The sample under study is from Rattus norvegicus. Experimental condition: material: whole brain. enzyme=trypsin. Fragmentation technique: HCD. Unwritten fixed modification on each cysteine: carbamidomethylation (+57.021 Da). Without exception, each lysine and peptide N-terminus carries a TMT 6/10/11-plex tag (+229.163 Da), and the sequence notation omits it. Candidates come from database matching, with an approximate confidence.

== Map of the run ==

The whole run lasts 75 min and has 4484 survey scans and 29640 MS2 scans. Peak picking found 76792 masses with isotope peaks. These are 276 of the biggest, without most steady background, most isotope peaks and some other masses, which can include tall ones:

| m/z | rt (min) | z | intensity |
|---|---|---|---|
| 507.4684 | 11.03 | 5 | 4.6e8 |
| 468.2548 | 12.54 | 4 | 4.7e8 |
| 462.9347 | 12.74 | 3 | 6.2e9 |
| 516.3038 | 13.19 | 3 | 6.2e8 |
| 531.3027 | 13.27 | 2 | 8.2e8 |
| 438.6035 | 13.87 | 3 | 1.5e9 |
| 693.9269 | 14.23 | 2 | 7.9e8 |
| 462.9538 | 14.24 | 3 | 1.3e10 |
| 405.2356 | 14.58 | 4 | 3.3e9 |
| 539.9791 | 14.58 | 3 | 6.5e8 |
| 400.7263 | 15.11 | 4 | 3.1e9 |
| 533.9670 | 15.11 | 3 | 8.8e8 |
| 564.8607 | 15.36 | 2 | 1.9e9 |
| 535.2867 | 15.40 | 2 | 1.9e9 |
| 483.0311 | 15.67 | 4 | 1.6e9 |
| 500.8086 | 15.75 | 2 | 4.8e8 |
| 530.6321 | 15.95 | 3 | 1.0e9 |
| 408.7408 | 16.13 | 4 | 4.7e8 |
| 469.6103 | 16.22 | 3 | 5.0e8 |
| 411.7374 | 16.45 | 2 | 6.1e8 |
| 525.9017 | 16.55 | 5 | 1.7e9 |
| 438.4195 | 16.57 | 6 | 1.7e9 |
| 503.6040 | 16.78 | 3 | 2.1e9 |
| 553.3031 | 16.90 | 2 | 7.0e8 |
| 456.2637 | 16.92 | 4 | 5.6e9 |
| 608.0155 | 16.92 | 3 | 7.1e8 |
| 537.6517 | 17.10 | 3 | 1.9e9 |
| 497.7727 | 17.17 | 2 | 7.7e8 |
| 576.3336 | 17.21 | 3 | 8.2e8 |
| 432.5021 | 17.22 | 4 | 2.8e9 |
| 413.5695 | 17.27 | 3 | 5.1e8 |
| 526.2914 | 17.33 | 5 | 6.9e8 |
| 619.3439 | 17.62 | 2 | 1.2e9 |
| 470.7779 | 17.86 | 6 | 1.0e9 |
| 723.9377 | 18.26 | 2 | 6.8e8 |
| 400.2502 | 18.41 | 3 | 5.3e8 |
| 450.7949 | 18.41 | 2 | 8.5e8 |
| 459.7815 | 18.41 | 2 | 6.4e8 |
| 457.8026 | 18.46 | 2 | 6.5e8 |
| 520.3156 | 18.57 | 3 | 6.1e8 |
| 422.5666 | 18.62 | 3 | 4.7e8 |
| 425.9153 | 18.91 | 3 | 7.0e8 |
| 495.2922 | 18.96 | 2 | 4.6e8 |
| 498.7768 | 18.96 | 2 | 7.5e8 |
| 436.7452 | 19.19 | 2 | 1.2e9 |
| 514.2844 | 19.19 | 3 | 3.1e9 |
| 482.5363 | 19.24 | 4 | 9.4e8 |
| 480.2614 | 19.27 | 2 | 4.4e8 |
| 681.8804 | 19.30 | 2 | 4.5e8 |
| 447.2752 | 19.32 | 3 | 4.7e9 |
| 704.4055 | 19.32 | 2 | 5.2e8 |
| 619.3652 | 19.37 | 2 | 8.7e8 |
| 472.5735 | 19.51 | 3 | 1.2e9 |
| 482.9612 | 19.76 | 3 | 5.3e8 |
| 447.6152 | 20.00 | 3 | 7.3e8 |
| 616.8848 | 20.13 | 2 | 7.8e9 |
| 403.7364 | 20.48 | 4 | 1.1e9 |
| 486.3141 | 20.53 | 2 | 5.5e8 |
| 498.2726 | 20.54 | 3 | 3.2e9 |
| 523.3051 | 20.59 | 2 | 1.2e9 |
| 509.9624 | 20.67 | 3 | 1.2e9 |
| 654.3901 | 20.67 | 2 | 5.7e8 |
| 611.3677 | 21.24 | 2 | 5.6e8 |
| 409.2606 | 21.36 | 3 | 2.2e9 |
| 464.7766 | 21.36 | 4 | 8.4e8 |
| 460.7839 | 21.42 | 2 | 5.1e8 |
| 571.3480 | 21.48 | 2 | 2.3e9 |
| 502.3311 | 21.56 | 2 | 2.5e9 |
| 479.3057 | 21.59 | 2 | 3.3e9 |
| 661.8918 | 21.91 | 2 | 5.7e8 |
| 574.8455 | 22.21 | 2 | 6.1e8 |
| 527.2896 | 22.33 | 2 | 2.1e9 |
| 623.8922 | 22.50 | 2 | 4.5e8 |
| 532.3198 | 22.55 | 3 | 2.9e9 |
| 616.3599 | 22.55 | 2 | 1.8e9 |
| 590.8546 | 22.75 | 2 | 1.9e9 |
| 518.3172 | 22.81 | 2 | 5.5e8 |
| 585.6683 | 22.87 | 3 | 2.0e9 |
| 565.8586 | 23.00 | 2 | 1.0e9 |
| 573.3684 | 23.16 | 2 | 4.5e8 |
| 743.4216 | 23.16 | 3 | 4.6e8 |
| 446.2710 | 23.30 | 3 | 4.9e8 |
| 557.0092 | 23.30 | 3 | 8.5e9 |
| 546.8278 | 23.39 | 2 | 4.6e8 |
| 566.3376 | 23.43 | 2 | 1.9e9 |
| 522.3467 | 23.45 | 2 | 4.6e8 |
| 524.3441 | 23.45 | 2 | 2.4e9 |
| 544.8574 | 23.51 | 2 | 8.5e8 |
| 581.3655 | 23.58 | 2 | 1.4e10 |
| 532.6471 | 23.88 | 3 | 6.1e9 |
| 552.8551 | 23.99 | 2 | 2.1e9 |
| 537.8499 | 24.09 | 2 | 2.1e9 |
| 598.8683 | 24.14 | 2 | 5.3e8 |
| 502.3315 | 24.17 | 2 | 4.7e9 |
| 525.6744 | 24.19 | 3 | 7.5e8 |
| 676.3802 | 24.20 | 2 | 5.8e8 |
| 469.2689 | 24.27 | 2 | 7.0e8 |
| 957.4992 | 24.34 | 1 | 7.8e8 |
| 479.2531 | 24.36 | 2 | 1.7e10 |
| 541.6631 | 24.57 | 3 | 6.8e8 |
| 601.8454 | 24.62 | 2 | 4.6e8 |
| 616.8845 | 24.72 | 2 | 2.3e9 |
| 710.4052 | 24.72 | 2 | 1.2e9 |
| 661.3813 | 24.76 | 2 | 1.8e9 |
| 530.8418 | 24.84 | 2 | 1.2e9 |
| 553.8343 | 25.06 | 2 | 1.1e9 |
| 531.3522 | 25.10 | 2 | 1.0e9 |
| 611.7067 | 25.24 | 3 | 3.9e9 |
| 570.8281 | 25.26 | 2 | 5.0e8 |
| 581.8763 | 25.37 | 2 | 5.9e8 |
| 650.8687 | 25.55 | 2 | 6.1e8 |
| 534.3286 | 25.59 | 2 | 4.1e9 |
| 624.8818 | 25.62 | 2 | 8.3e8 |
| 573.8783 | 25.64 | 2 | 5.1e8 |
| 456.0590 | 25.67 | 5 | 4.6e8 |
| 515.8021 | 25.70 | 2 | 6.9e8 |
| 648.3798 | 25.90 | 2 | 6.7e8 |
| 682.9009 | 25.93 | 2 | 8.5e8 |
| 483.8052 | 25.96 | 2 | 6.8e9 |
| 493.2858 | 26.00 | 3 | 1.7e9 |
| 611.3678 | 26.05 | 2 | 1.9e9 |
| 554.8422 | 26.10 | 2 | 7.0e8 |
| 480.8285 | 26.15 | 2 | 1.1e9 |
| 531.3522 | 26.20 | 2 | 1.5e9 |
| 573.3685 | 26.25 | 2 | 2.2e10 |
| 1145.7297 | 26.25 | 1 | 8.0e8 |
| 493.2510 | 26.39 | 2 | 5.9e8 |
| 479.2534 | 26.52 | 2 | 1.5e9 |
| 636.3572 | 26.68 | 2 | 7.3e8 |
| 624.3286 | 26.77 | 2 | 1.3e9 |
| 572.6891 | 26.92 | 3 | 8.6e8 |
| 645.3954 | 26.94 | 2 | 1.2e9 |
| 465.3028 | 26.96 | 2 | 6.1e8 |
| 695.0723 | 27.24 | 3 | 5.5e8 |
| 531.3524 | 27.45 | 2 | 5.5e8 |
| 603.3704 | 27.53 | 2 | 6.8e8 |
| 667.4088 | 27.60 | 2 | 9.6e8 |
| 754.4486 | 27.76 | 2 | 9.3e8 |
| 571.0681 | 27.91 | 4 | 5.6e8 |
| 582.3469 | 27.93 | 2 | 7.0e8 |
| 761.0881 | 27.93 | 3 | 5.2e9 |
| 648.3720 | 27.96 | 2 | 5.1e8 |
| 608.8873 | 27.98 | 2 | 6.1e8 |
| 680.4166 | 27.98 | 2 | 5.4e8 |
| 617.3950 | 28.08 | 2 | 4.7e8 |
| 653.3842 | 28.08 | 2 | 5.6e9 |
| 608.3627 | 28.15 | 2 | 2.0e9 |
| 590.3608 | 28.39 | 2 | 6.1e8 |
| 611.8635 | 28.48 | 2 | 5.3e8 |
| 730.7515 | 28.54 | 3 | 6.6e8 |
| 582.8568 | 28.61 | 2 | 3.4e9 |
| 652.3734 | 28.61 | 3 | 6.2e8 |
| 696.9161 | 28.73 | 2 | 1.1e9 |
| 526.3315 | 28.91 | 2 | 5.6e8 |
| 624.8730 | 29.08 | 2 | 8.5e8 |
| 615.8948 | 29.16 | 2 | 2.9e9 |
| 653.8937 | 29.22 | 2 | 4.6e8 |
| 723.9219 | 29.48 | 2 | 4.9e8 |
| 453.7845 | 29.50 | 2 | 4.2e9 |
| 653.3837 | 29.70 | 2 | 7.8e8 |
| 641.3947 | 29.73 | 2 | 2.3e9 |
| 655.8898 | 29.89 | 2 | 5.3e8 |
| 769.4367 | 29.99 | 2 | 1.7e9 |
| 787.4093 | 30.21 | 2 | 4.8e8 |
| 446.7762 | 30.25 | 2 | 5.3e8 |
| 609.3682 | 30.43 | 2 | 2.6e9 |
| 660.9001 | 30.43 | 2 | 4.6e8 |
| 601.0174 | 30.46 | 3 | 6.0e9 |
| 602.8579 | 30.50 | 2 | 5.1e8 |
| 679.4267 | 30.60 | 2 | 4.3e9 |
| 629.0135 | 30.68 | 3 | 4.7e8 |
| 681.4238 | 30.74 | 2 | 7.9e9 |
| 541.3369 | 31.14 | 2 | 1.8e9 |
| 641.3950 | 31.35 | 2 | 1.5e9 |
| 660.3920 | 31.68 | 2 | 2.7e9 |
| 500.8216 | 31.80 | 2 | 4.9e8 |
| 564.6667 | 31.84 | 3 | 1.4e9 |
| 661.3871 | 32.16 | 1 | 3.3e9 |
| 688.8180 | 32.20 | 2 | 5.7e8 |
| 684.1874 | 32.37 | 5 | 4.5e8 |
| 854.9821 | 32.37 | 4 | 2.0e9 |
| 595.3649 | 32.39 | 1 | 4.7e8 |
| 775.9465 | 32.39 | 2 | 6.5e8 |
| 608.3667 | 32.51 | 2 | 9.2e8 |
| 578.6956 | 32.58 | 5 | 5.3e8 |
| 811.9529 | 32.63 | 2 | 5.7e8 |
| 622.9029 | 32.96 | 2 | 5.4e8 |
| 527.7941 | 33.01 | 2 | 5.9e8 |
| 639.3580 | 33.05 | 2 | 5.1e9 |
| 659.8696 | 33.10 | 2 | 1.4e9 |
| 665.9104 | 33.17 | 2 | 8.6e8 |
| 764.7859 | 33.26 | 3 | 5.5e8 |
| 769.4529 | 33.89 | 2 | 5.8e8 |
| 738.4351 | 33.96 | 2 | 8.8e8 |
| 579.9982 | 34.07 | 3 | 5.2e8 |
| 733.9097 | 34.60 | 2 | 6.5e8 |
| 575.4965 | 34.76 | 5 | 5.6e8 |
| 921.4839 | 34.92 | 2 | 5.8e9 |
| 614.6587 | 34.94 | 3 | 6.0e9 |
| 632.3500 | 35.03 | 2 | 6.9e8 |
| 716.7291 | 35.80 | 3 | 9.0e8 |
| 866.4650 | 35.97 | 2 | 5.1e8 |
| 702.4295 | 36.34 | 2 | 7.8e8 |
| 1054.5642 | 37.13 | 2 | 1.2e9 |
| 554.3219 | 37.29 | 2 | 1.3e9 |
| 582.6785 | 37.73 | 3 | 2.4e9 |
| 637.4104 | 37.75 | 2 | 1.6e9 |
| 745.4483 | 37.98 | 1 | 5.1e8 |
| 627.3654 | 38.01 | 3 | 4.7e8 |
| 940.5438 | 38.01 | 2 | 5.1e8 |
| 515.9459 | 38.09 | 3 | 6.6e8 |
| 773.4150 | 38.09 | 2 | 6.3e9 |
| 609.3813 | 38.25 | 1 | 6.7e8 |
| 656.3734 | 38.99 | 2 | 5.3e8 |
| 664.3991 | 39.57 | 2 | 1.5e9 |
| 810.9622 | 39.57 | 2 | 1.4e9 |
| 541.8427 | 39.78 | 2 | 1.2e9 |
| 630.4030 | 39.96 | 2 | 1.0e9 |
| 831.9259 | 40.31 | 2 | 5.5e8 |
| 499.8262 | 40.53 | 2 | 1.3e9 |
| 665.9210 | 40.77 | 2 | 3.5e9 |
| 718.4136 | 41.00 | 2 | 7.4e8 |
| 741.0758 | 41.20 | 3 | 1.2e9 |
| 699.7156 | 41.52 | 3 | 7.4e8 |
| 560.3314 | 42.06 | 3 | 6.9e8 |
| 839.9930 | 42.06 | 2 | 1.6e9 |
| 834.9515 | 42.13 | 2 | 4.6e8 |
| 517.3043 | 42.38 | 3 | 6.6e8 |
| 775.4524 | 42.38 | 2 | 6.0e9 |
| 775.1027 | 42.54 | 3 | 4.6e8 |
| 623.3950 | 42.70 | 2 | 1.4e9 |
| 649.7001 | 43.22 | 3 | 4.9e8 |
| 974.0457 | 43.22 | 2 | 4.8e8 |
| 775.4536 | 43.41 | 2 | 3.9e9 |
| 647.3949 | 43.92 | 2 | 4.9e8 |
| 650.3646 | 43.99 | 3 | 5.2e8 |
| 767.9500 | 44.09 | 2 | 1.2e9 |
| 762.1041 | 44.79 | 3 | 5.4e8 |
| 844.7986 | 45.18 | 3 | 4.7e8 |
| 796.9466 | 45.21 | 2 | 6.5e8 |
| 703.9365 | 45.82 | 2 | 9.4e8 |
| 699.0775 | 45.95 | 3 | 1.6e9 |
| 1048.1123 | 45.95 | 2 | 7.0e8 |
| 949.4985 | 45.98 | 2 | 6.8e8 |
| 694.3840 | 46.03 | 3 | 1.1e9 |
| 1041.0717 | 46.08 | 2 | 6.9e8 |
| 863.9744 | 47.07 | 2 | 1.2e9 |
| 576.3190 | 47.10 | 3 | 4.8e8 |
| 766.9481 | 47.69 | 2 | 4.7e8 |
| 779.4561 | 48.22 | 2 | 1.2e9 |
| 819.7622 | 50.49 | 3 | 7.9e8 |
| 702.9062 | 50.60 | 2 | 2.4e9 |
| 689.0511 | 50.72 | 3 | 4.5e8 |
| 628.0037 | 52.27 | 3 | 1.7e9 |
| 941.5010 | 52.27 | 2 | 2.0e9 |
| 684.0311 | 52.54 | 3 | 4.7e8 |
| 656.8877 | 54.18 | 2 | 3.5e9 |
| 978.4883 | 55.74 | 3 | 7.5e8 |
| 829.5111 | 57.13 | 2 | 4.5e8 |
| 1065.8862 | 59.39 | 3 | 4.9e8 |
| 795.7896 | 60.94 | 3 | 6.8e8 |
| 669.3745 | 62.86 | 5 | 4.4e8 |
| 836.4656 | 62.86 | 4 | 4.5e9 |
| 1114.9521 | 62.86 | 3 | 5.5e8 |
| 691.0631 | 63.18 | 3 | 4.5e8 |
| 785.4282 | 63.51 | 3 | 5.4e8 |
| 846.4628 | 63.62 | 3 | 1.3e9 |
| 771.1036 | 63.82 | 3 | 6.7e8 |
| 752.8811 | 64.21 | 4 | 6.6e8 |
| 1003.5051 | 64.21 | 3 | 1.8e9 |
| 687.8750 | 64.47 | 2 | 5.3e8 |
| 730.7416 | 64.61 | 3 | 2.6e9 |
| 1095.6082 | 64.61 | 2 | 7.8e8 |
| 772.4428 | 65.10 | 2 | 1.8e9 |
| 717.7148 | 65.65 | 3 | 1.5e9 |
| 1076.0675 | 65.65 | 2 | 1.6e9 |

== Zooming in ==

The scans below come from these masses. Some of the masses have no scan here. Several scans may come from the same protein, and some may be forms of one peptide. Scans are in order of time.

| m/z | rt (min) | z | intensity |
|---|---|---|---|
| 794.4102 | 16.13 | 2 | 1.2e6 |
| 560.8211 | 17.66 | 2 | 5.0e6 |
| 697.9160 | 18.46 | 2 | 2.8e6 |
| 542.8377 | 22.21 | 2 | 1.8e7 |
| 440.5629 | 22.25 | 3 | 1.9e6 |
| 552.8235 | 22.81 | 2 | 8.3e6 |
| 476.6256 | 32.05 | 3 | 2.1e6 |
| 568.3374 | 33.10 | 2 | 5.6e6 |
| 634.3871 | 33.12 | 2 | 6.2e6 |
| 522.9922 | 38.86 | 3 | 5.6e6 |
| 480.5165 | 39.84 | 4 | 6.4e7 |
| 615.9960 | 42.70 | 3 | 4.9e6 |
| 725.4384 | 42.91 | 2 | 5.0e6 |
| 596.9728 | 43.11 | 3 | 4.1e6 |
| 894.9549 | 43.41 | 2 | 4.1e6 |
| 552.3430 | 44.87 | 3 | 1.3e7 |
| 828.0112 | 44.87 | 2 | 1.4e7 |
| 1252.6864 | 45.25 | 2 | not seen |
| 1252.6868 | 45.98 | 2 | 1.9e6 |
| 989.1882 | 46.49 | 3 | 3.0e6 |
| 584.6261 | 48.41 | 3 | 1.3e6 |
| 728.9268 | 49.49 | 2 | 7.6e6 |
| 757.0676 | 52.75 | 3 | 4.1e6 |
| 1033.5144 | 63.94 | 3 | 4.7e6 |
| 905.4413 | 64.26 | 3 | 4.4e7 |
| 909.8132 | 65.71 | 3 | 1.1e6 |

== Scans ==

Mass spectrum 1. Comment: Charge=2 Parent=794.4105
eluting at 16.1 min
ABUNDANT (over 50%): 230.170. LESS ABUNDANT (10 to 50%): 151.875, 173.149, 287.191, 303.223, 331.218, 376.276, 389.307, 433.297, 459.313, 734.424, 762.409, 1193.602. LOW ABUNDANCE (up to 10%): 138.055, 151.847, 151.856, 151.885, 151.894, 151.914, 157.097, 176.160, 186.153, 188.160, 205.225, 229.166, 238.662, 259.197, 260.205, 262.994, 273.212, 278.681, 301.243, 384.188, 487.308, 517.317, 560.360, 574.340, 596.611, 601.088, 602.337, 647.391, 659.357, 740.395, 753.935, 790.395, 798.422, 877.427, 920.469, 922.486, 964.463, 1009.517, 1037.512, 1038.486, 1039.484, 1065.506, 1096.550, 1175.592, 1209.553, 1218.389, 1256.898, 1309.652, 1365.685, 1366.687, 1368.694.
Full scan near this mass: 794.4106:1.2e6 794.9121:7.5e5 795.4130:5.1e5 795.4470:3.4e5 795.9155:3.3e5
Proposed peptide: TPSSGMSSTM(ox)K
How sure: 99%
Peak labels: cleaved tag 230.17; a1+ 303.22; b1+ 331.22; y1+ 376.28; y2-CH4SO+ 459.31; a3+ 487.31; y3-CH4SO+ 560.36; a4+ 574.34; b4+ 602.34; y4-CH4SO+ 647.39; b5+ 659.36; y5-CH4SO+ 734.42; p-CH4SO++ 762.41; b6+ 790.40; y5+ 798.42; b7+ 877.43; y7-CH4SO+ 922.49; b8+ 964.46; y8-CH4SO+ 1009.52; a9+ 1037.51; b9+ 1065.51; y9-CH4SO+ 1096.55; y10-CH4SO+ 1193.60

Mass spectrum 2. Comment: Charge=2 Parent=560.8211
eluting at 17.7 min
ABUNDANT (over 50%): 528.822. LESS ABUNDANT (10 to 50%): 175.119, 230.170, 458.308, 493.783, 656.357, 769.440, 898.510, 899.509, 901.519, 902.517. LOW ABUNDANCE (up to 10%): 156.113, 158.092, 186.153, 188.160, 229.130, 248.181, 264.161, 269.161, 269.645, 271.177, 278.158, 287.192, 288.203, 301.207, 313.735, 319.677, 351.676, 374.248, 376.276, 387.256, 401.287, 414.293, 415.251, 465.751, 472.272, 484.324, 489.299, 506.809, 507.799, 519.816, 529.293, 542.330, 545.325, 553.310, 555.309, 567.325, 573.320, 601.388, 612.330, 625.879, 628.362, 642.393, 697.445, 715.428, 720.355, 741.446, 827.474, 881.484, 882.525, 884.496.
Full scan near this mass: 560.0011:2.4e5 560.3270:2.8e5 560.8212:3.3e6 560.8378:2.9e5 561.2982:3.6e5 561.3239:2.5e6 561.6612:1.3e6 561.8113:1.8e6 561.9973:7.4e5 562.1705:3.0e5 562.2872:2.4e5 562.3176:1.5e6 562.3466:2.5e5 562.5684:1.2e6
Proposed peptide: GQGTM(ox)LLR
How sure: 99%
Peak labels: y1-NH3+ 158.09; y1+ 175.12; cleaved tag 230.17; y2-NH3+ 271.18; b1+ 287.19; y2+ 288.20; a2+ 387.26; y3+ 401.29; b2+ 415.25; b3+ 472.27; y4-CH4SO+ 484.32; p-CH4SO++ 528.82; a4+ 545.33; b4-H2O+ 555.31; b4+ 573.32; y6-CH4SO+ 642.39; b5-CH4SO+ 656.36; b5+ 720.36; b6-CH4SO+ 769.44; b7-CH4SO+ 882.53

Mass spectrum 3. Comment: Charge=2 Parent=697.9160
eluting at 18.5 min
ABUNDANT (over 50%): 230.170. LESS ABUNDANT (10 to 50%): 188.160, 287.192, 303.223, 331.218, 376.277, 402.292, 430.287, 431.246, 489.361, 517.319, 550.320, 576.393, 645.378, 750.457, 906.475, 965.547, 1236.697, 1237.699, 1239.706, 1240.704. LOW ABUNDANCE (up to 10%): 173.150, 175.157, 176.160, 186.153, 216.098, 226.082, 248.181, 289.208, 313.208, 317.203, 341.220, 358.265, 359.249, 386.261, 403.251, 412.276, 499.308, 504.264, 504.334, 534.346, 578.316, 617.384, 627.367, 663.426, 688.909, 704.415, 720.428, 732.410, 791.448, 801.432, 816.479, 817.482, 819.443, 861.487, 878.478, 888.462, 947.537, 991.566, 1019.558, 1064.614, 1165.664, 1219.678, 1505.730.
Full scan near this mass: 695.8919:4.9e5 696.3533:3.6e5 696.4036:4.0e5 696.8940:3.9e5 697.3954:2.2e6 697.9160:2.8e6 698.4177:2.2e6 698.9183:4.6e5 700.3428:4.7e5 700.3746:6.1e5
Proposed peptide: TVSQSSSLK
How sure: 99%
Peak labels: internal-SQ 216.10; cleaved tag 230.17; a1+ 303.22; b1+ 331.22; y1-H2O+ 358.27; y1-NH3+ 359.25; y1+ 376.28; a2+ 402.29; b2-H2O+ 412.28; b2+ 430.29; y6-NH3++ 431.25; y2+ 489.36; b3-H2O+ 499.31; b3+ 517.32; y3+ 576.39; a4+ 617.38; b4-H2O+ 627.37; b4+ 645.38; y4+ 663.43; p-H2O++ 688.91; a5+ 704.42; b5+ 732.41; y5+ 750.46; a6+ 791.45; b6-H2O+ 801.43; b6+ 819.44; y6-NH3+ 861.49; a7+ 878.48; b7-H2O+ 888.46; b7+ 906.48; y7-H2O+ 947.54; y7+ 965.55; a8+ 991.57; b8+ 1019.56; y8+ 1064.61

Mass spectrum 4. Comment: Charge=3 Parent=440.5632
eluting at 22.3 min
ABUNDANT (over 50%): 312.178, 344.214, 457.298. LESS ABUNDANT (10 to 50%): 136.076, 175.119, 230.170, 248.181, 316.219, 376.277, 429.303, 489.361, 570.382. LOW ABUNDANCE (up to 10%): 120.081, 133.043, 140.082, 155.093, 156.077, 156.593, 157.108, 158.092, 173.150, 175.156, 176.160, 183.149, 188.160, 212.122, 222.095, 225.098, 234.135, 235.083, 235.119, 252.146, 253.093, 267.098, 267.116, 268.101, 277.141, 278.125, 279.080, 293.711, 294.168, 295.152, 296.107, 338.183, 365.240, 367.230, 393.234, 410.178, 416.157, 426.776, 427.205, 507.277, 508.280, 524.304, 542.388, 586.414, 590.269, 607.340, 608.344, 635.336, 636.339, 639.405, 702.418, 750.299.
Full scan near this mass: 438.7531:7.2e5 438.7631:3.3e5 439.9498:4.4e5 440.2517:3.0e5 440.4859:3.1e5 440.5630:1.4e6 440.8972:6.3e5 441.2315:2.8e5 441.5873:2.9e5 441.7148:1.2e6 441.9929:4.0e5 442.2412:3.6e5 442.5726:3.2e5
Proposed peptide: NLLCYDHR
How sure: 99%
Peak labels: imm(C(cam)) 133.04; imm(Y) 136.08; y2++ 156.59; y1-H2O+ 157.11; y1-NH3+ 158.09; y1+ 175.12; internal-DH-CO 225.10; cleaved tag 230.17; internal-DH 253.09; y2-H2O+ 294.17; y2-NH3+ 295.15; y2+ 312.18; a1+ 316.22; b1+ 344.21; y3-NH3+ 410.18; internal-YDH 416.16; y3+ 427.21; a2+ 429.30; b2+ 457.30; a3+ 542.39; b3+ 570.38; y4+ 590.27; y5+ 750.30

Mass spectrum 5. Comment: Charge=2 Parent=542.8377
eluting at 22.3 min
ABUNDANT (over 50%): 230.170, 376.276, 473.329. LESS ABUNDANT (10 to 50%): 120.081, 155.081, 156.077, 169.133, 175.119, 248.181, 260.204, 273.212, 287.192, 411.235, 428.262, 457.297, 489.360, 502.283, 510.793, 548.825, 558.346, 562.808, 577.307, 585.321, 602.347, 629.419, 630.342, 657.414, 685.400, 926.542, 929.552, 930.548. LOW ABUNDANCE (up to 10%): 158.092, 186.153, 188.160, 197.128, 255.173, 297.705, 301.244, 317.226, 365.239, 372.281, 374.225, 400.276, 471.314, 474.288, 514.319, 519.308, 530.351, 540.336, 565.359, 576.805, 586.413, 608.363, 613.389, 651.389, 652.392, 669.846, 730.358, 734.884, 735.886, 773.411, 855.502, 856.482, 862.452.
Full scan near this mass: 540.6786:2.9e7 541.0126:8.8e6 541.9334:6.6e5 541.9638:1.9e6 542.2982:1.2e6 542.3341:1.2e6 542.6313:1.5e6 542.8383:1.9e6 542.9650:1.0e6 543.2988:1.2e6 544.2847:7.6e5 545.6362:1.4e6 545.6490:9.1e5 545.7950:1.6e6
Proposed peptide: IGASVGPVR
How sure: 95%
Peak labels: y1-NH3+ 158.09; y1+ 175.12; cleaved tag 230.17; a2+ 372.28; b2+ 400.28; y4-NH3+ 411.24; y4+ 428.26; b3+ 471.31; a4+ 530.35; b4-H2O+ 540.34; b4+ 558.35; a5+ 629.42; b5+ 657.41; y7+ 685.40

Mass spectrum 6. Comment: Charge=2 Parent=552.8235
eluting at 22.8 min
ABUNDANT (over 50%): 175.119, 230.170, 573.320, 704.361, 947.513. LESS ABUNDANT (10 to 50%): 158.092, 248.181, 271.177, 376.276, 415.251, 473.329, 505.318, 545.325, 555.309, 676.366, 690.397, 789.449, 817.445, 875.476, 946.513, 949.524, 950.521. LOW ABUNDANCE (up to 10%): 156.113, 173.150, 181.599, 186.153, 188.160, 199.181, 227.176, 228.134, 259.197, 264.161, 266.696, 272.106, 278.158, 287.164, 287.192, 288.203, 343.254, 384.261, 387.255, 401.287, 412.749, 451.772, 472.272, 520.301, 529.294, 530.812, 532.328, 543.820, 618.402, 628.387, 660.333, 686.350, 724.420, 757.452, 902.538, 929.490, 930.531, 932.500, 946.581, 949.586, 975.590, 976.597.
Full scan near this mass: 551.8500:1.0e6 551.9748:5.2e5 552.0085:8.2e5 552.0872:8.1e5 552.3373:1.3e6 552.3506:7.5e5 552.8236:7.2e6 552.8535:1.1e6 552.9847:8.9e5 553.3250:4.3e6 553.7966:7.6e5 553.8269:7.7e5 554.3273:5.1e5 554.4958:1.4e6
Against scan 2, this peptide measures about 16.00 Da lighter. Shared peaks include that scan's b1+, b2+, b3+, b4+, y1+, y2+ and y3+. Shifted by that mass: scan 2's b5+ to 704.36.
Proposed peptide: GQGTMLLR
How sure: 99%
Peak labels: y1-NH3+ 158.09; y1+ 175.12; internal-LL-CO 199.18; internal-LL 227.18; cleaved tag 230.17; a1+ 259.20; y2-NH3+ 271.18; b1+ 287.19; y2+ 288.20; y3-NH3+ 384.26; a2+ 387.26; y3+ 401.29; b2+ 415.25; b3+ 472.27; y4+ 532.33; p-H2O++ 543.82; a4+ 545.33; b4-H2O+ 555.31; b4+ 573.32; a5+ 676.37; b5-H2O+ 686.35; y6+ 690.40; b5+ 704.36; a6+ 789.45; b6+ 817.45; a7+ 902.54; b7+ 930.53

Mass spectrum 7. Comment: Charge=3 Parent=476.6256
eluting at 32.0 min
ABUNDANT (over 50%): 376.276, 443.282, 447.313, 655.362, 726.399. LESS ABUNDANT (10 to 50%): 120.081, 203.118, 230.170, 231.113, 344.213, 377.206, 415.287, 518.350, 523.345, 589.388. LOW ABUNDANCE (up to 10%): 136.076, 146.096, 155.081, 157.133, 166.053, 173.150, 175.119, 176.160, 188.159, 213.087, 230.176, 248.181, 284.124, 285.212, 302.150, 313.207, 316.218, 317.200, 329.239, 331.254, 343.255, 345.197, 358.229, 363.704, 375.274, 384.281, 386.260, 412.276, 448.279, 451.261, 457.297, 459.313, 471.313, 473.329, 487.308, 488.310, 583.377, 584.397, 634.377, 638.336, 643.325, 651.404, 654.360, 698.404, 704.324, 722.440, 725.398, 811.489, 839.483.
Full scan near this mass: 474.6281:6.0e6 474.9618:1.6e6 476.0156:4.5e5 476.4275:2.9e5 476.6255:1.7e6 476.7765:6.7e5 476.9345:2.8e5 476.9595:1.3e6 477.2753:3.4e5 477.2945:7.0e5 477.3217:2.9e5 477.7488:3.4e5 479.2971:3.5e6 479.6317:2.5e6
Proposed peptide: NVPDALAAAK
How sure: 99%
Peak labels: internal-PD 213.09; cleaved tag 230.17; internal-PDA 284.12; a1+ 316.22; b1+ 344.21; y1+ 376.28; a2+ 415.29; b2+ 443.28; y2+ 447.31; y3+ 518.35; y4+ 589.39; b4-NH3+ 638.34; b4+ 655.36; a5+ 698.40; b5+ 726.40; a6+ 811.49; b6+ 839.48

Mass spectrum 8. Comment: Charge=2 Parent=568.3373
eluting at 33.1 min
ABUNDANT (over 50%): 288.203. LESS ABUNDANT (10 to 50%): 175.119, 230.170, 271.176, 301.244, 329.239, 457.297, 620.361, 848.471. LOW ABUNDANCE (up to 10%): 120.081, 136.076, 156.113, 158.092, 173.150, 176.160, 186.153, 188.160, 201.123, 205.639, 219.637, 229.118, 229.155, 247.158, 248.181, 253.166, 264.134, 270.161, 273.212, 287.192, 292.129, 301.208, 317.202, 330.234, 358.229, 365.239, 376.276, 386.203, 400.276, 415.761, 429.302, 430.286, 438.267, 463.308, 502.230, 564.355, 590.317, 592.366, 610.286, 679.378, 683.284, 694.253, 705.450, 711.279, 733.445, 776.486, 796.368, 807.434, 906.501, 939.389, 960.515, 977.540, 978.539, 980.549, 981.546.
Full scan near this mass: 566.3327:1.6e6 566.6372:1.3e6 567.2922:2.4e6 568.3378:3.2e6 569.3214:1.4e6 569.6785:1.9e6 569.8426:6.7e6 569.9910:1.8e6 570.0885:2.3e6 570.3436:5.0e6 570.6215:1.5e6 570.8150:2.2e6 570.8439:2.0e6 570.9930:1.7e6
Proposed peptide: VQYIDLR
How sure: 99%
Peak labels: imm(Y) 136.08; y1-NH3+ 158.09; y1+ 175.12; internal-ID-CO 201.12; internal-ID 229.12; cleaved tag 230.17; internal-QY-CO 264.13; y2-NH3+ 271.18; y2+ 288.20; internal-QY 292.13; a1+ 301.24; b1+ 329.24; y3-NH3+ 386.20; a2+ 429.30; b2+ 457.30; a3+ 592.37; b3+ 620.36; y5+ 679.38; a4+ 705.45; b4+ 733.45; y6+ 807.43; b5+ 848.47

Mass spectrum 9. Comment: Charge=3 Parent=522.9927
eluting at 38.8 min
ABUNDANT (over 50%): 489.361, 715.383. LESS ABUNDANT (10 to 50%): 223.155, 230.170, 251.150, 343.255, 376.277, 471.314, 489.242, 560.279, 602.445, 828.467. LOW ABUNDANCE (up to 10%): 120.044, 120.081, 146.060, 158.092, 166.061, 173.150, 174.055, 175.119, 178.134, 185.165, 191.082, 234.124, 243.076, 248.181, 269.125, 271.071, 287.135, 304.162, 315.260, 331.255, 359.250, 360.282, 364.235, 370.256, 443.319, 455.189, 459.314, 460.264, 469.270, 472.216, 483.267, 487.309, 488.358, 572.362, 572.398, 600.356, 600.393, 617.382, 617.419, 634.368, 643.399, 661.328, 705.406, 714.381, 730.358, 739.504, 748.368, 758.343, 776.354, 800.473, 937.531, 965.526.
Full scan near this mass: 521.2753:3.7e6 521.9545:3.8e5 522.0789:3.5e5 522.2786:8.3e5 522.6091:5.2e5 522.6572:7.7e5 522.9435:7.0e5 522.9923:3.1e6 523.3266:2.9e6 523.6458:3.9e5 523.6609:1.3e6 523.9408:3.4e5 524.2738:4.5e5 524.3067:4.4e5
Proposed peptide: LQEDLHILK
How sure: 99%
Peak labels: internal-LH-CO 223.16; cleaved tag 230.17; internal-LH 251.15; a1+ 315.26; b1+ 343.26; y1-NH3+ 359.25; internal-LHI 364.24; y4++ 370.26; y1+ 376.28; a2+ 443.32; b2+ 471.31; b6++ 483.27; y2+ 489.36; a3+ 572.36; b3+ 600.36; y3+ 602.45; b4+ 715.38; y4+ 739.50; a5+ 800.47; b5+ 828.47; a6+ 937.53; b6+ 965.53

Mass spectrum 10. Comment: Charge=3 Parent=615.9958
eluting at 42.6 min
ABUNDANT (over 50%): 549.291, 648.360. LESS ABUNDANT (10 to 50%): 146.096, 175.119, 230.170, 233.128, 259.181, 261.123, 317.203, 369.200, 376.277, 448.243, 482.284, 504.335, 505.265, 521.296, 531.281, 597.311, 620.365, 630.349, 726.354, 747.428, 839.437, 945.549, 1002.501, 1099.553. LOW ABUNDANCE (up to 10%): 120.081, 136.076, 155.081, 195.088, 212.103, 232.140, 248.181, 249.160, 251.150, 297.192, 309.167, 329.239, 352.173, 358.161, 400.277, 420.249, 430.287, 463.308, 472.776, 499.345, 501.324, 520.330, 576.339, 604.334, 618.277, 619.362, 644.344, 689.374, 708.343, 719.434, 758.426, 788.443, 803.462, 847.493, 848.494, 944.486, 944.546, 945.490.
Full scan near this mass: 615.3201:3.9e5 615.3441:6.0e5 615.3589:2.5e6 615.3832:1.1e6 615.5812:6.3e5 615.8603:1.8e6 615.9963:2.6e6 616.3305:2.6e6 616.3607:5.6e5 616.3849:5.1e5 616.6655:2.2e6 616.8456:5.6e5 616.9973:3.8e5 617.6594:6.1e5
Proposed peptide: SMTVVPYLEDLHGR
How sure: 99%
Peak labels: imm(Y) 136.08; y1+ 175.12; internal-HG 195.09; cleaved tag 230.17; y2+ 232.14; internal-PY-CO 233.13; internal-LH 251.15; internal-PY 261.12; b1+ 317.20; y3-NH3+ 352.17; internal-LED 358.16; y3+ 369.20; a2+ 420.25; b2+ 448.24; y4+ 482.28; a3+ 521.30; b3-H2O+ 531.28; b3+ 549.29; y5+ 597.31; internal-PYLED 618.28; a4+ 620.37; b4-H2O+ 630.35; b4+ 648.36; y6-H2O+ 708.34; a5+ 719.43; y6+ 726.35; b5+ 747.43; y7+ 839.44; y8+ 1002.50; y9+ 1099.55

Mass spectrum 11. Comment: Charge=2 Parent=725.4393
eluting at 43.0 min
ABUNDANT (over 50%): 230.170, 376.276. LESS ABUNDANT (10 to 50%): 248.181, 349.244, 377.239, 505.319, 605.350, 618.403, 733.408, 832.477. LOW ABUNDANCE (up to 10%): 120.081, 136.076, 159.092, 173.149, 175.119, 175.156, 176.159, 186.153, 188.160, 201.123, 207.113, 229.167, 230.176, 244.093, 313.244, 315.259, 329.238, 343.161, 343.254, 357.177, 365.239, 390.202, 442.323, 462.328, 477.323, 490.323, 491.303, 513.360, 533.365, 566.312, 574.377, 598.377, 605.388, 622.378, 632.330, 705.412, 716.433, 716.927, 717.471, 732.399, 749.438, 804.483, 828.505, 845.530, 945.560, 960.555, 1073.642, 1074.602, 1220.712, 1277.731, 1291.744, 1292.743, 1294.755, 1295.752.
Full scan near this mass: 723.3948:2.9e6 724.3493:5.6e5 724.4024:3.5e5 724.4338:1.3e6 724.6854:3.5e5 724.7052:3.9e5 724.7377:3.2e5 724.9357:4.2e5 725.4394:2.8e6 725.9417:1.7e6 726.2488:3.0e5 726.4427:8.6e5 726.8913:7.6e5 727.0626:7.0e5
Proposed peptide: FIDQVIEK
How sure: 99%
Peak labels: imm(F) 120.08; cleaved tag 230.17; internal-DQ 244.09; internal-DQV 343.16; a1+ 349.24; internal-IDQ 357.18; y1+ 376.28; b1+ 377.24; a2+ 462.33; b2+ 490.32; y2+ 505.32; b3+ 605.35; y3+ 618.40; a4+ 705.41; p-H2O++ 716.43; p-NH3++ 716.93; y4+ 717.47; b4+ 733.41; a5+ 804.48; y5-NH3+ 828.51; b5+ 832.48; y5+ 845.53; b6+ 945.56; y6+ 960.56; y7+ 1073.64; b7+ 1074.60

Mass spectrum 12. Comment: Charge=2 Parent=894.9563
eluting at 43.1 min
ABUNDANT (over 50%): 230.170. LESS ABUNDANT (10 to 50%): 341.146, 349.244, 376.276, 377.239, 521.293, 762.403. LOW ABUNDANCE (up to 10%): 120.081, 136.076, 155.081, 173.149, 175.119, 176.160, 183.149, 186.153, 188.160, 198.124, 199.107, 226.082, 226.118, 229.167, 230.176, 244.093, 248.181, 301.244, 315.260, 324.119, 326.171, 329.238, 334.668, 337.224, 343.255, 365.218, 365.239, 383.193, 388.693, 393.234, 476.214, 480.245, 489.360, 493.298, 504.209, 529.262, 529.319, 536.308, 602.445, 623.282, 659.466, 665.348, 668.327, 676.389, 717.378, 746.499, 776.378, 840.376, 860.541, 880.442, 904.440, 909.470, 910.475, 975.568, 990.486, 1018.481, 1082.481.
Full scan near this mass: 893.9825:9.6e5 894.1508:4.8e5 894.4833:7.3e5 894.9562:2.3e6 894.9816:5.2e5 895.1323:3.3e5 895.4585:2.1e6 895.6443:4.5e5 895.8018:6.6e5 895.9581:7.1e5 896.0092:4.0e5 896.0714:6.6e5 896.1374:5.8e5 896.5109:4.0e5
Proposed peptide: FPQDYFPECK
How sure: 99%
Peak labels: imm(F) 120.08; imm(Y) 136.08; cleaved tag 230.17; internal-PQD 341.15; a1+ 349.24; y1+ 376.28; b1+ 377.24; internal-PQDY 504.21; y2+ 536.31; y3+ 665.35; b4+ 717.38; y4+ 762.40; b5+ 880.44; y5+ 909.47
Likely also present: YQM(ox)GDQNVYPGPIDNSGLLK, 3+, precursor 895.13. Ions: y2+ 489.36; b2+ 521.29; y3+ 602.45; y4+ 659.47; b3+ 668.33; y5+ 746.50; b5+ 840.38; y6+ 860.54; y7+ 975.57; b7+ 1082.48

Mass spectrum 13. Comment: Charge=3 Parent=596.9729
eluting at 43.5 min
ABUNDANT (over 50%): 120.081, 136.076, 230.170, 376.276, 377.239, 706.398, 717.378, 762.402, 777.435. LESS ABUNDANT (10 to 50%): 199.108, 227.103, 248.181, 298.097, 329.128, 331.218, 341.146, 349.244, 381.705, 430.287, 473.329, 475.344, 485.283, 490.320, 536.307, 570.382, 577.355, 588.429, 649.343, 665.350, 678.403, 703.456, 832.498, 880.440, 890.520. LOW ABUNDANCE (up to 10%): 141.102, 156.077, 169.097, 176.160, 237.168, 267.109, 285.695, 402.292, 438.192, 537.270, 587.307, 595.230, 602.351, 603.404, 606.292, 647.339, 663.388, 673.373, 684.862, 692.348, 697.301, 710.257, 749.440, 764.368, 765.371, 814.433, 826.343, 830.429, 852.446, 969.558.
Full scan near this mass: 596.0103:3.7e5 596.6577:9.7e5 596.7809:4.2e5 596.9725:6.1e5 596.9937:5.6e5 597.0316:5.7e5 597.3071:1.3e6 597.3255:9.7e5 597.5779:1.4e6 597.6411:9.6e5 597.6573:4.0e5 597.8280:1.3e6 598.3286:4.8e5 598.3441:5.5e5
The same neutral mass as scan 12, at another charge and at about the same time. The peaks in common include scan 12's b1+, b4+, b5+, y1+, y2+, y3+ and y4+.
Proposed peptide: FPQDYFPECK
How sure: 99%
Peak labels: imm(F) 120.08; imm(Y) 136.08; cleaved tag 230.17; internal-PQD 341.15; a1+ 349.24; y1+ 376.28; b1+ 377.24; y4++ 381.71; y2+ 536.31; b3+ 602.35; y3-H2O+ 647.34; y3+ 665.35; b4+ 717.38; y4+ 762.40; a5+ 852.45; b5+ 880.44

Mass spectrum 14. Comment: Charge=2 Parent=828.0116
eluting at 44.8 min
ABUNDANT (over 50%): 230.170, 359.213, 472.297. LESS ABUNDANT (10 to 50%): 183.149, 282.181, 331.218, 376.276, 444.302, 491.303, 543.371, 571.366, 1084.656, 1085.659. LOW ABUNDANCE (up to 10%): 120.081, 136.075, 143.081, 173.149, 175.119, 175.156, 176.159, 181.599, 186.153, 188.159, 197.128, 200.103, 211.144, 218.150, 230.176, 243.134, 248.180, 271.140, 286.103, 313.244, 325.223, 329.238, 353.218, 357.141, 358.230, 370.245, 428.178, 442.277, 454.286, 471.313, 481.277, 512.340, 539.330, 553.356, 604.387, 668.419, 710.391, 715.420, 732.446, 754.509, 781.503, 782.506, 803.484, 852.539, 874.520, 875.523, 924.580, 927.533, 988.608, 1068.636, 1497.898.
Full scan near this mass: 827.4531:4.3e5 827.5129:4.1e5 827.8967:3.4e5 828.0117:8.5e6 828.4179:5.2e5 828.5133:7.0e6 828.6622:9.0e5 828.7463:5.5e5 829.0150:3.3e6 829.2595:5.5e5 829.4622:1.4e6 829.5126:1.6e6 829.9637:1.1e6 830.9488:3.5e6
Proposed peptide: ELVPIAAQLDK
How sure: 99%
Peak labels: internal-AA 143.08; internal-PI-CO 183.15; internal-VP 197.13; internal-AQ 200.10; internal-PI 211.14; cleaved tag 230.17; internal-AAQ 271.14; internal-PIA 282.18; a1+ 331.22; internal-PIAA 353.22; b1+ 359.21; y1+ 376.28; a2+ 444.30; b2-H2O+ 454.29; b2+ 472.30; internal-PIAAQ 481.28; y2+ 491.30; a3+ 543.37; b3-H2O+ 553.36; b3+ 571.37; y3+ 604.39; b4+ 668.42; y4-NH3+ 715.42; y4+ 732.45; b5+ 781.50; y5+ 803.48; b6+ 852.54; y6+ 874.52; y6+ 13C 875.52; y8+ 1084.66

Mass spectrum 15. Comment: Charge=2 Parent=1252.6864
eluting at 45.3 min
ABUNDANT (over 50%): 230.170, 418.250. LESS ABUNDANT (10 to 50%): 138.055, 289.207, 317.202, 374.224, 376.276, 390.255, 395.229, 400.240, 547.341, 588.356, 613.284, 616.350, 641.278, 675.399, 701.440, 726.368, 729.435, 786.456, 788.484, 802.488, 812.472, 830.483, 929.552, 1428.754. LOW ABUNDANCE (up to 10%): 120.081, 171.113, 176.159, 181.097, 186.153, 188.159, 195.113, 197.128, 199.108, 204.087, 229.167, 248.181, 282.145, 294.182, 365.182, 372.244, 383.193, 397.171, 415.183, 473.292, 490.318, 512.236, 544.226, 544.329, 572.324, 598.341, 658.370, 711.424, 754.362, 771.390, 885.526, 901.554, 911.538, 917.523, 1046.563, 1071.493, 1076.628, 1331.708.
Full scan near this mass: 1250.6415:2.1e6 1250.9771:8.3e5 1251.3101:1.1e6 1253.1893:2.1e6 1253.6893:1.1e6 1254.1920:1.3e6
Proposed peptide: STPTLTVFPPSTEELQGNK
How sure: 99%
Peak labels: imm(F) 120.08; internal-TP-CO 171.11; internal-TP-H2O 181.10; internal-PP 195.11; internal-TP 199.11; cleaved tag 230.17; internal-PPS 282.15; a1+ 289.21; b1+ 317.20; y1+ 376.28; internal-PPST 383.19; a2+ 390.26; b2-H2O+ 400.24; internal-PSTE 415.18; b2+ 418.25; y2-NH3+ 473.29; y2+ 490.32; internal-PPSTE 512.24; internal-PSTEE 544.23; y3+ 547.34; a4+ 588.36; b4-H2O+ 598.34; b4+ 616.35; internal-PPSTEE 641.28; y4-NH3+ 658.37; y4+ 675.40; a5+ 701.44; b5-H2O+ 711.42; b5+ 729.44; y5+ 788.48; a6+ 802.49; b6-H2O+ 812.47; b6+ 830.48; a7+ 901.55; b7-H2O+ 911.54; y6+ 917.52; b7+ 929.55; y7+ 1046.56; b8+ 1076.63; y10+ 1331.71; y11+ 1428.75

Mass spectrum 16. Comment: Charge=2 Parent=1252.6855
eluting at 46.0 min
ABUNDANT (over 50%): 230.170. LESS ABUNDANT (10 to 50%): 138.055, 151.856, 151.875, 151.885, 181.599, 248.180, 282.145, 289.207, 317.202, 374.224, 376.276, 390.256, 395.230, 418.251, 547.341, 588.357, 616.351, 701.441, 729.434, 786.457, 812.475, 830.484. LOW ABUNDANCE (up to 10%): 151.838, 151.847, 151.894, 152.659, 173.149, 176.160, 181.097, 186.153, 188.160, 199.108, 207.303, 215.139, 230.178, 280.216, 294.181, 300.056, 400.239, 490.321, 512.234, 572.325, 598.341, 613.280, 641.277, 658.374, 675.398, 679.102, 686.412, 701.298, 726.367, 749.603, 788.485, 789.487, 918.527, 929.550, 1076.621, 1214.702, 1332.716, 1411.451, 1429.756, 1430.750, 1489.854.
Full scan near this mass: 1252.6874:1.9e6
The same precursor as scan 15. Recurring here: scan 15's b6+, b7+, b8+, y1+, y2+, y3+, y4+ and y5+.
Proposed peptide: STPTLTVFPPSTEELQGNK
How sure: 99%
Peak labels: internal-TP-H2O 181.10; internal-TP 199.11; internal-TL 215.14; cleaved tag 230.17; internal-PPS 282.15; a1+ 289.21; b1+ 317.20; y1+ 376.28; a2+ 390.26; b2-H2O+ 400.24; b2+ 418.25; y2+ 490.32; internal-PPSTE 512.23; y3+ 547.34; a4+ 588.36; b4-H2O+ 598.34; b4+ 616.35; internal-PPSTEE 641.28; y4-NH3+ 658.37; y4+ 675.40; a5+ 701.44; b5+ 729.43; y5+ 788.49; b6-H2O+ 812.48; b6+ 830.48; b7+ 929.55; b8+ 1076.62

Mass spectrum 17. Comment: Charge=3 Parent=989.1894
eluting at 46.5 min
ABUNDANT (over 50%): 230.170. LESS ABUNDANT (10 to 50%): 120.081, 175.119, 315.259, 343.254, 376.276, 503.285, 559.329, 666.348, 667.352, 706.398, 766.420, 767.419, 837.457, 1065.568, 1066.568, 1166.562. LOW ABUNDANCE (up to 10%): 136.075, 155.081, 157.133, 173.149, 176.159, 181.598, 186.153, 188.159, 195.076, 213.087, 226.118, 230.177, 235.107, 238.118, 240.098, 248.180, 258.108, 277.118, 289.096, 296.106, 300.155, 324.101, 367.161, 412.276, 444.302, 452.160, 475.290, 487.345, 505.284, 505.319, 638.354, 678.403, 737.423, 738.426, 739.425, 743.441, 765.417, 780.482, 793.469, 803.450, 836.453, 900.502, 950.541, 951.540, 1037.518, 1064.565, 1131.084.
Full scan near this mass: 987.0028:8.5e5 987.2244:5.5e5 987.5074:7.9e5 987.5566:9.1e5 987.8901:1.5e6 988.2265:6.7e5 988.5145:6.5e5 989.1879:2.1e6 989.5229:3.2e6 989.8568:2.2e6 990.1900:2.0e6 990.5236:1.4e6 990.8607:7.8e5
Proposed peptide: LTDFPPIKDQADEAQYCQLVR
How sure: 99%
Peak labels: imm(F) 120.08; imm(Y) 136.08; y1+ 175.12; cleaved tag 230.17; a1+ 315.26; b1+ 343.25; b2+ 444.30; internal-QYC 452.16; b3+ 559.33; a4+ 678.40; b4+ 706.40; b9++ 743.44; internal-PPIKD 780.48; b5+ 803.45; b6+ 900.50; y8+ 1037.52; b15++ 1064.57; y9+ 1166.56

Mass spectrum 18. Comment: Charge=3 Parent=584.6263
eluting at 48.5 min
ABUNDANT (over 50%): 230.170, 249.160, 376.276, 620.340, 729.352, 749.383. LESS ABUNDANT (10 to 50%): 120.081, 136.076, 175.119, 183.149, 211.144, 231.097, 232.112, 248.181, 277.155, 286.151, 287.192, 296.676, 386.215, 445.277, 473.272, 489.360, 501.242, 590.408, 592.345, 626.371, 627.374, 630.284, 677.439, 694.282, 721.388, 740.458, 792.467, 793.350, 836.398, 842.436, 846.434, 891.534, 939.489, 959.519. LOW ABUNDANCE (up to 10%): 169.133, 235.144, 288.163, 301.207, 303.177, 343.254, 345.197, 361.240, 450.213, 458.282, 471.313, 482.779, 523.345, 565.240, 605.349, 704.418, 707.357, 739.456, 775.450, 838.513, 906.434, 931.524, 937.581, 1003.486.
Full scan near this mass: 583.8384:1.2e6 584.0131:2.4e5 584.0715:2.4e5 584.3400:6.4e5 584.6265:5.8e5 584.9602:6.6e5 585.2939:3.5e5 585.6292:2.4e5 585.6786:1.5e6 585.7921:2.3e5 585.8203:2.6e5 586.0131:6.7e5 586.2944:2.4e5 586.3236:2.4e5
Proposed peptide: GWFEPLVEDM(ox)QR
How sure: 99%
Peak labels: imm(F) 120.08; y1+ 175.12; cleaved tag 230.17; y2-NH3+ 286.15; b1+ 287.19; y2+ 303.18; y3-CH4SO+ 386.22; a2+ 445.28; y3+ 450.21; b2+ 473.27; y4-CH4SO+ 501.24; y4+ 565.24; a3+ 592.35; b3+ 620.34; y5-CH4SO+ 630.28; y5+ 694.28; a4+ 721.39; y6-CH4SO+ 729.35; b4+ 749.38; y6+ 793.35; y7-CH4SO+ 842.44; b5+ 846.43; y7+ 906.43; a6+ 931.52; y8-CH4SO+ 939.49; b6+ 959.52; y8+ 1003.49

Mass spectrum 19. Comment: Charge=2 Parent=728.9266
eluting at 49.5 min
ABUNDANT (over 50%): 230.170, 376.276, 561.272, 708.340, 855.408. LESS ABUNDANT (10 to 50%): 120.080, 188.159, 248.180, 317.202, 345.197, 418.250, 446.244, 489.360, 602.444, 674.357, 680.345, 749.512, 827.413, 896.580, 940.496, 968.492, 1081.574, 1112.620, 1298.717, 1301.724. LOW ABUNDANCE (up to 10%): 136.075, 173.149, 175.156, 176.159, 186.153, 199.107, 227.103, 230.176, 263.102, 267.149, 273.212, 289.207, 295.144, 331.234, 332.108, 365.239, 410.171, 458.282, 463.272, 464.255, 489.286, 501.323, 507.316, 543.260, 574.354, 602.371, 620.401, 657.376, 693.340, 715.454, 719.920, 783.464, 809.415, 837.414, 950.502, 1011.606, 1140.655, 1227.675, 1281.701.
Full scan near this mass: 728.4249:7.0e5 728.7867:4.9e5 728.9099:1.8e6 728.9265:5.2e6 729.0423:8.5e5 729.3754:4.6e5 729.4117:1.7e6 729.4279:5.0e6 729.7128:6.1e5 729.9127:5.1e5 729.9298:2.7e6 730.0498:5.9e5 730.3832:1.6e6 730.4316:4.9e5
Proposed peptide: SEDFFILK
How sure: 99%
Peak labels: imm(F) 120.08; cleaved tag 230.17; internal-DF 263.10; internal-FF-CO 267.15; a1+ 289.21; internal-FF 295.14; b1+ 317.20; y1+ 376.28; internal-DFF 410.17; a2+ 418.25; b2+ 446.24; y2+ 489.36; b3-H2O+ 543.26; b3+ 561.27; y3+ 602.44; a4+ 680.35; b4+ 708.34; p-H2O++ 719.92; y4+ 749.51; a5+ 827.41; b5+ 855.41; y5+ 896.58; a6+ 940.50; b6+ 968.49; y6+ 1011.61; b7+ 1081.57; y7+ 1140.66

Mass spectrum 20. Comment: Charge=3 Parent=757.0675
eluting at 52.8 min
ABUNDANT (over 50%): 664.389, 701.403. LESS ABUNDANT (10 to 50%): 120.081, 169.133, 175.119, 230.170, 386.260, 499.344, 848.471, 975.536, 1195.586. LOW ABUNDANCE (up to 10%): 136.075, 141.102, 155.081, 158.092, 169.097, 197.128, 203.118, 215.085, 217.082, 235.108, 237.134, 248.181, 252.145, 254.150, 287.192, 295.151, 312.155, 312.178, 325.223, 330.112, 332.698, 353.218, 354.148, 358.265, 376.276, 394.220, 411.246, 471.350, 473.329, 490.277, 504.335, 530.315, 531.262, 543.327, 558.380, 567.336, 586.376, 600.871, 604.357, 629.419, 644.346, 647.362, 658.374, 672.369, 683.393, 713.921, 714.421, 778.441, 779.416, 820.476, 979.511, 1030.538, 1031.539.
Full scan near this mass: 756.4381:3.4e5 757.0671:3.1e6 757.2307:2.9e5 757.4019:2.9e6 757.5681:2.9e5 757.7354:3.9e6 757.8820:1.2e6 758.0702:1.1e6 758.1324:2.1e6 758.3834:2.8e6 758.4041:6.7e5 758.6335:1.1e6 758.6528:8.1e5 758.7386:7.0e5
Proposed peptide: GVLSDFMTDVPVDPGVVHR
How sure: 99%
Peak labels: imm(F) 120.08; internal-PG 155.08; y1-NH3+ 158.09; internal-VP-CO 169.13; y1+ 175.12; internal-VP 197.13; internal-TD 217.08; cleaved tag 230.17; internal-VH 237.13; internal-PGV 254.15; b1+ 287.19; y2-NH3+ 295.15; internal-DVP 312.16; y2+ 312.18; y6++ 332.70; internal-PGVV 353.22; a2+ 358.27; b2+ 386.26; y3-NH3+ 394.22; y3+ 411.25; a3+ 471.35; internal-PGVVH 490.28; b3+ 499.34; a4+ 558.38; y5+ 567.34; b4+ 586.38; y6-NH3+ 647.36; y6+ 664.39; b5-H2O+ 683.39; b5+ 701.40; y7+ 779.42; a6+ 820.48; b6+ 848.47; y9+ 975.54; b7+ 979.51; b9+ 1195.59

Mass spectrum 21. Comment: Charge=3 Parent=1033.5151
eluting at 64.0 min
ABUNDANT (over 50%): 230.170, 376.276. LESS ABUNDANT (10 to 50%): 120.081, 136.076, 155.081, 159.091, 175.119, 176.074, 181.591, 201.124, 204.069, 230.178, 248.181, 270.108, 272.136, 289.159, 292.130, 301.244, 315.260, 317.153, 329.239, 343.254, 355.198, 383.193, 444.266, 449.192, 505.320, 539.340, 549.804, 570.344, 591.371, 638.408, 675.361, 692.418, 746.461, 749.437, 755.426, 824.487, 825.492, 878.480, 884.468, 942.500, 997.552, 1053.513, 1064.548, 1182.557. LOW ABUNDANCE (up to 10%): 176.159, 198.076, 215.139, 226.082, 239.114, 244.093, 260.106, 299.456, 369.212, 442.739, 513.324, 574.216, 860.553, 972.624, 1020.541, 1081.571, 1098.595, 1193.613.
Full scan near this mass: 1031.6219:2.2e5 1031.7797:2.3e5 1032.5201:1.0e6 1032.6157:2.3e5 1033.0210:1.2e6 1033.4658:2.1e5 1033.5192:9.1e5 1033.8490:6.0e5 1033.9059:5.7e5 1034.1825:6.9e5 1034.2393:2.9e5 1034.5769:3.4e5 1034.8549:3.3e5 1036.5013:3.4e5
Proposed peptide: VPSGGQELTSEFNEVLESYQLLCNR
How sure: 99%
Peak labels: imm(F) 120.08; imm(Y) 136.08; y1+ 175.12; cleaved tag 230.17; y2-NH3+ 272.14; y2+ 289.16; a1+ 301.24; b1+ 329.24; y3+ 449.19; b3+ 513.32; b4+ 570.34; y5+ 675.36; b6+ 755.43; b7+ 884.47; b8+ 997.55; y8+ 1053.51; b9-NH3+ 1081.57; b9+ 1098.60; y9+ 1182.56
Likely also present: ITFTGEADQAPGVEPGDIVLLLQEK, 3+, precursor 1033.57. Ions: y1+ 376.28; y2+ 505.32; b3+ 591.37; b4+ 692.42; y4+ 746.46; b5+ 749.44; b6+ 878.48; y6+ 972.62; b8+ 1064.55

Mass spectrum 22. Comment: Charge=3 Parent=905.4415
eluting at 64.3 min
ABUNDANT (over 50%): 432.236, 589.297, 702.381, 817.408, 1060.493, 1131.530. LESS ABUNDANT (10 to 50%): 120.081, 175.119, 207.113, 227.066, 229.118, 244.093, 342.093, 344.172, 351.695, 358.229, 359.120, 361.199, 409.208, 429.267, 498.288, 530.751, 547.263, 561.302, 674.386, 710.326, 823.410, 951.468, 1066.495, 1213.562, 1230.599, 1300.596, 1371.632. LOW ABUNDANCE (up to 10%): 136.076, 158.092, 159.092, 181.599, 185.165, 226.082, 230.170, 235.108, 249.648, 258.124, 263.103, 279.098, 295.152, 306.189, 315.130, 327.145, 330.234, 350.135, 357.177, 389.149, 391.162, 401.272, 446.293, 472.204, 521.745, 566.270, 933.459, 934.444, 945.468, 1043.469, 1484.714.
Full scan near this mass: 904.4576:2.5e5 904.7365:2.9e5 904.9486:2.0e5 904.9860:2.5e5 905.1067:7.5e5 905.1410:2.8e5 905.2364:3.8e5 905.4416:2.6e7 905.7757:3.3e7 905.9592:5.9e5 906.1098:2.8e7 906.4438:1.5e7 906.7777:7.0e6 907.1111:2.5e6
Proposed peptide: QACLDQDAVIASFDQLYDAWR
How sure: 99%
Peak labels: imm(F) 120.08; imm(Y) 136.08; y1-NH3+ 158.09; imm(W) 159.09; y1+ 175.12; internal-SF-CO 207.11; internal-LD 229.12; cleaved tag 230.17; internal-SF 235.11; internal-DQ 244.09; internal-AW 258.12; internal-FD 263.10; internal-YD 279.10; internal-QDA 315.13; a1+ 330.23; y2-NH3+ 344.17; internal-SFD 350.14; internal-LDQ 357.18; b1+ 358.23; internal-DQD 359.12; y2+ 361.20; internal-CLD 389.15; internal-FDQ 391.16; a2+ 401.27; b2+ 429.27; y3+ 432.24; internal-LDQD 472.20; y4+ 547.26; a3+ 561.30; b3+ 589.30; a4+ 674.39; b4+ 702.38; y5+ 710.33; b5+ 817.41; y6+ 823.41; y7-H2O+ 933.46; y7-NH3+ 934.44; b6+ 945.47; y7+ 951.47; b7-NH3+ 1043.47; b7+ 1060.49; y8+ 1066.50; b8+ 1131.53; y9+ 1213.56; b9+ 1230.60; y10+ 1300.60; y11+ 1371.63; y12+ 1484.71

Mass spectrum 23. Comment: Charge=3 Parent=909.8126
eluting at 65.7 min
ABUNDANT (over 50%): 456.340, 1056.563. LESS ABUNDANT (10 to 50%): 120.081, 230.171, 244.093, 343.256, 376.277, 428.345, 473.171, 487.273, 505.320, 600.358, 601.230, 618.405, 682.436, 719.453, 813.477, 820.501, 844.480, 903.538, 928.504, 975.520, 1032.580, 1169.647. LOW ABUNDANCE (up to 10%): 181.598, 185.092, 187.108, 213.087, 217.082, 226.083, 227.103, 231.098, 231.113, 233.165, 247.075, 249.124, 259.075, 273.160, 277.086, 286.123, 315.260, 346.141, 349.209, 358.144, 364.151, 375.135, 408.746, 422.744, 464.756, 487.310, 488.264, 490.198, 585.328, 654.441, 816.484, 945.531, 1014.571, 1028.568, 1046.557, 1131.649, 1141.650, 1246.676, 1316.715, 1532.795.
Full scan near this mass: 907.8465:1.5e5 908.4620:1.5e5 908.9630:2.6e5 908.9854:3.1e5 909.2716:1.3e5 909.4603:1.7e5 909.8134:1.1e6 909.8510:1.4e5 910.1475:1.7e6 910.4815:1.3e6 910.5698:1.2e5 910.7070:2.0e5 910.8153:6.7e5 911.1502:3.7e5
Proposed peptide: LIPEMDQIFTDVEM(ox)TTLEK
How sure: 99%
Peak labels: imm(F) 120.08; internal-TD 217.08; internal-PE 227.10; cleaved tag 230.17; internal-FT-H2O 231.11; internal-DQ 244.09; internal-MD 247.08; internal-FT 249.12; internal-EM(ox)-H2O 259.08; internal-EM(ox) 277.09; a1+ 315.26; b1+ 343.26; internal-FTD-H2O 346.14; internal-PEM 358.14; internal-FTD 364.15; internal-MDQ 375.14; y1+ 376.28; a2+ 428.35; b2+ 456.34; internal-PEMD 473.17; y2-H2O+ 487.31; y2+ 505.32; internal-PEMDQ 601.23; y3+ 618.41; a4+ 654.44; b4+ 682.44; y4+ 719.45; b5+ 813.48; y5+ 820.50; y6-CH4SO+ 903.54; b6+ 928.50; a7+ 1028.57; y7-CH4SO+ 1032.58; b7+ 1056.56; y8-CH4SO+ 1131.65; a8+ 1141.65; b8+ 1169.65; y9-CH4SO+ 1246.68; b9+ 1316.72; b11+ 1532.80

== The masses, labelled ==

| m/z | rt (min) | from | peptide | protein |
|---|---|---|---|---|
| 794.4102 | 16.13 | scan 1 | TPSSGMSSTM(ox)K | Ubr4 |
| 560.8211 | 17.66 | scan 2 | GQGTM(ox)LLR | Cspg4 |
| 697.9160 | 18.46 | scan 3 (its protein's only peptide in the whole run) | TVSQSSSLK | Aff4 (rests on one peptide) |
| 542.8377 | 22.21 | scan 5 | IGASVGPVR | Atp8a2 |
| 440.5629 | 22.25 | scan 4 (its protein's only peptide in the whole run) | NLLCYDHR | Klhl36 (rests on one peptide) |
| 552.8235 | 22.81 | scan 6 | GQGTMLLR | Cspg4 |
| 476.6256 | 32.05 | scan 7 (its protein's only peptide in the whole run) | NVPDALAAAK | Phlpp1 (rests on one peptide) |
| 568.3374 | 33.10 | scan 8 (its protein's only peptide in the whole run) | VQYIDLR | Adck5 (rests on one peptide) |
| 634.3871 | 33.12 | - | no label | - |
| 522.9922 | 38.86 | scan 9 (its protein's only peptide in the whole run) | LQEDLHILK | Znfx1 (rests on one peptide) |
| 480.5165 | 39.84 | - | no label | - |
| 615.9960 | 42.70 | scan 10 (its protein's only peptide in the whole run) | SMTVVPYLEDLHGR | Stk11 (rests on one peptide) |
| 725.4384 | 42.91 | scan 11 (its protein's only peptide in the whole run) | FIDQVIEK | Parn (rests on one peptide) |
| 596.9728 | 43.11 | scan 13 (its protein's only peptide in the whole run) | FPQDYFPECK | Inpp5a (rests on one peptide) |
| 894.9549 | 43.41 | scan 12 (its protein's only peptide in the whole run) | FPQDYFPECK | Inpp5a (rests on one peptide) |
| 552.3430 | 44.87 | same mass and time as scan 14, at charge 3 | ELVPIAAQLDK | Acads |
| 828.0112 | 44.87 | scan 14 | ELVPIAAQLDK | Acads |
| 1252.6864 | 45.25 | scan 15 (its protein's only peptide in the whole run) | STPTLTVFPPSTEELQGNK | Ig lambda-2 chain C region (P20767) (rests on one peptide) |
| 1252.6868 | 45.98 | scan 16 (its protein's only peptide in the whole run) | STPTLTVFPPSTEELQGNK | Ig lambda-2 chain C region (P20767) (rests on one peptide) |
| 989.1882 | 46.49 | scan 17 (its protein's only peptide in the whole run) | LTDFPPIKDQADEAQYCQLVR | Bckdk (rests on one peptide) |
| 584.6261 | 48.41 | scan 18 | GWFEPLVEDM(ox)QR | Apoe |
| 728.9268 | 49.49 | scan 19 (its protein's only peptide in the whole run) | SEDFFILK | Napepld (rests on one peptide) |
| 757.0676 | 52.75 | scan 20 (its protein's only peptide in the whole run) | GVLSDFMTDVPVDPGVVHR | Tpd52l2 (rests on one peptide) |
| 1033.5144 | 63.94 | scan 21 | VPSGGQELTSEFNEVLESYQLLCNR | Utrn |
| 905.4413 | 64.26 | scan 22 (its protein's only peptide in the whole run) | QACLDQDAVIASFDQLYDAWR | Hapln1 (rests on one peptide) |
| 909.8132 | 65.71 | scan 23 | LIPEMDQIFTDVEM(ox)TTLEK | Hyou1 |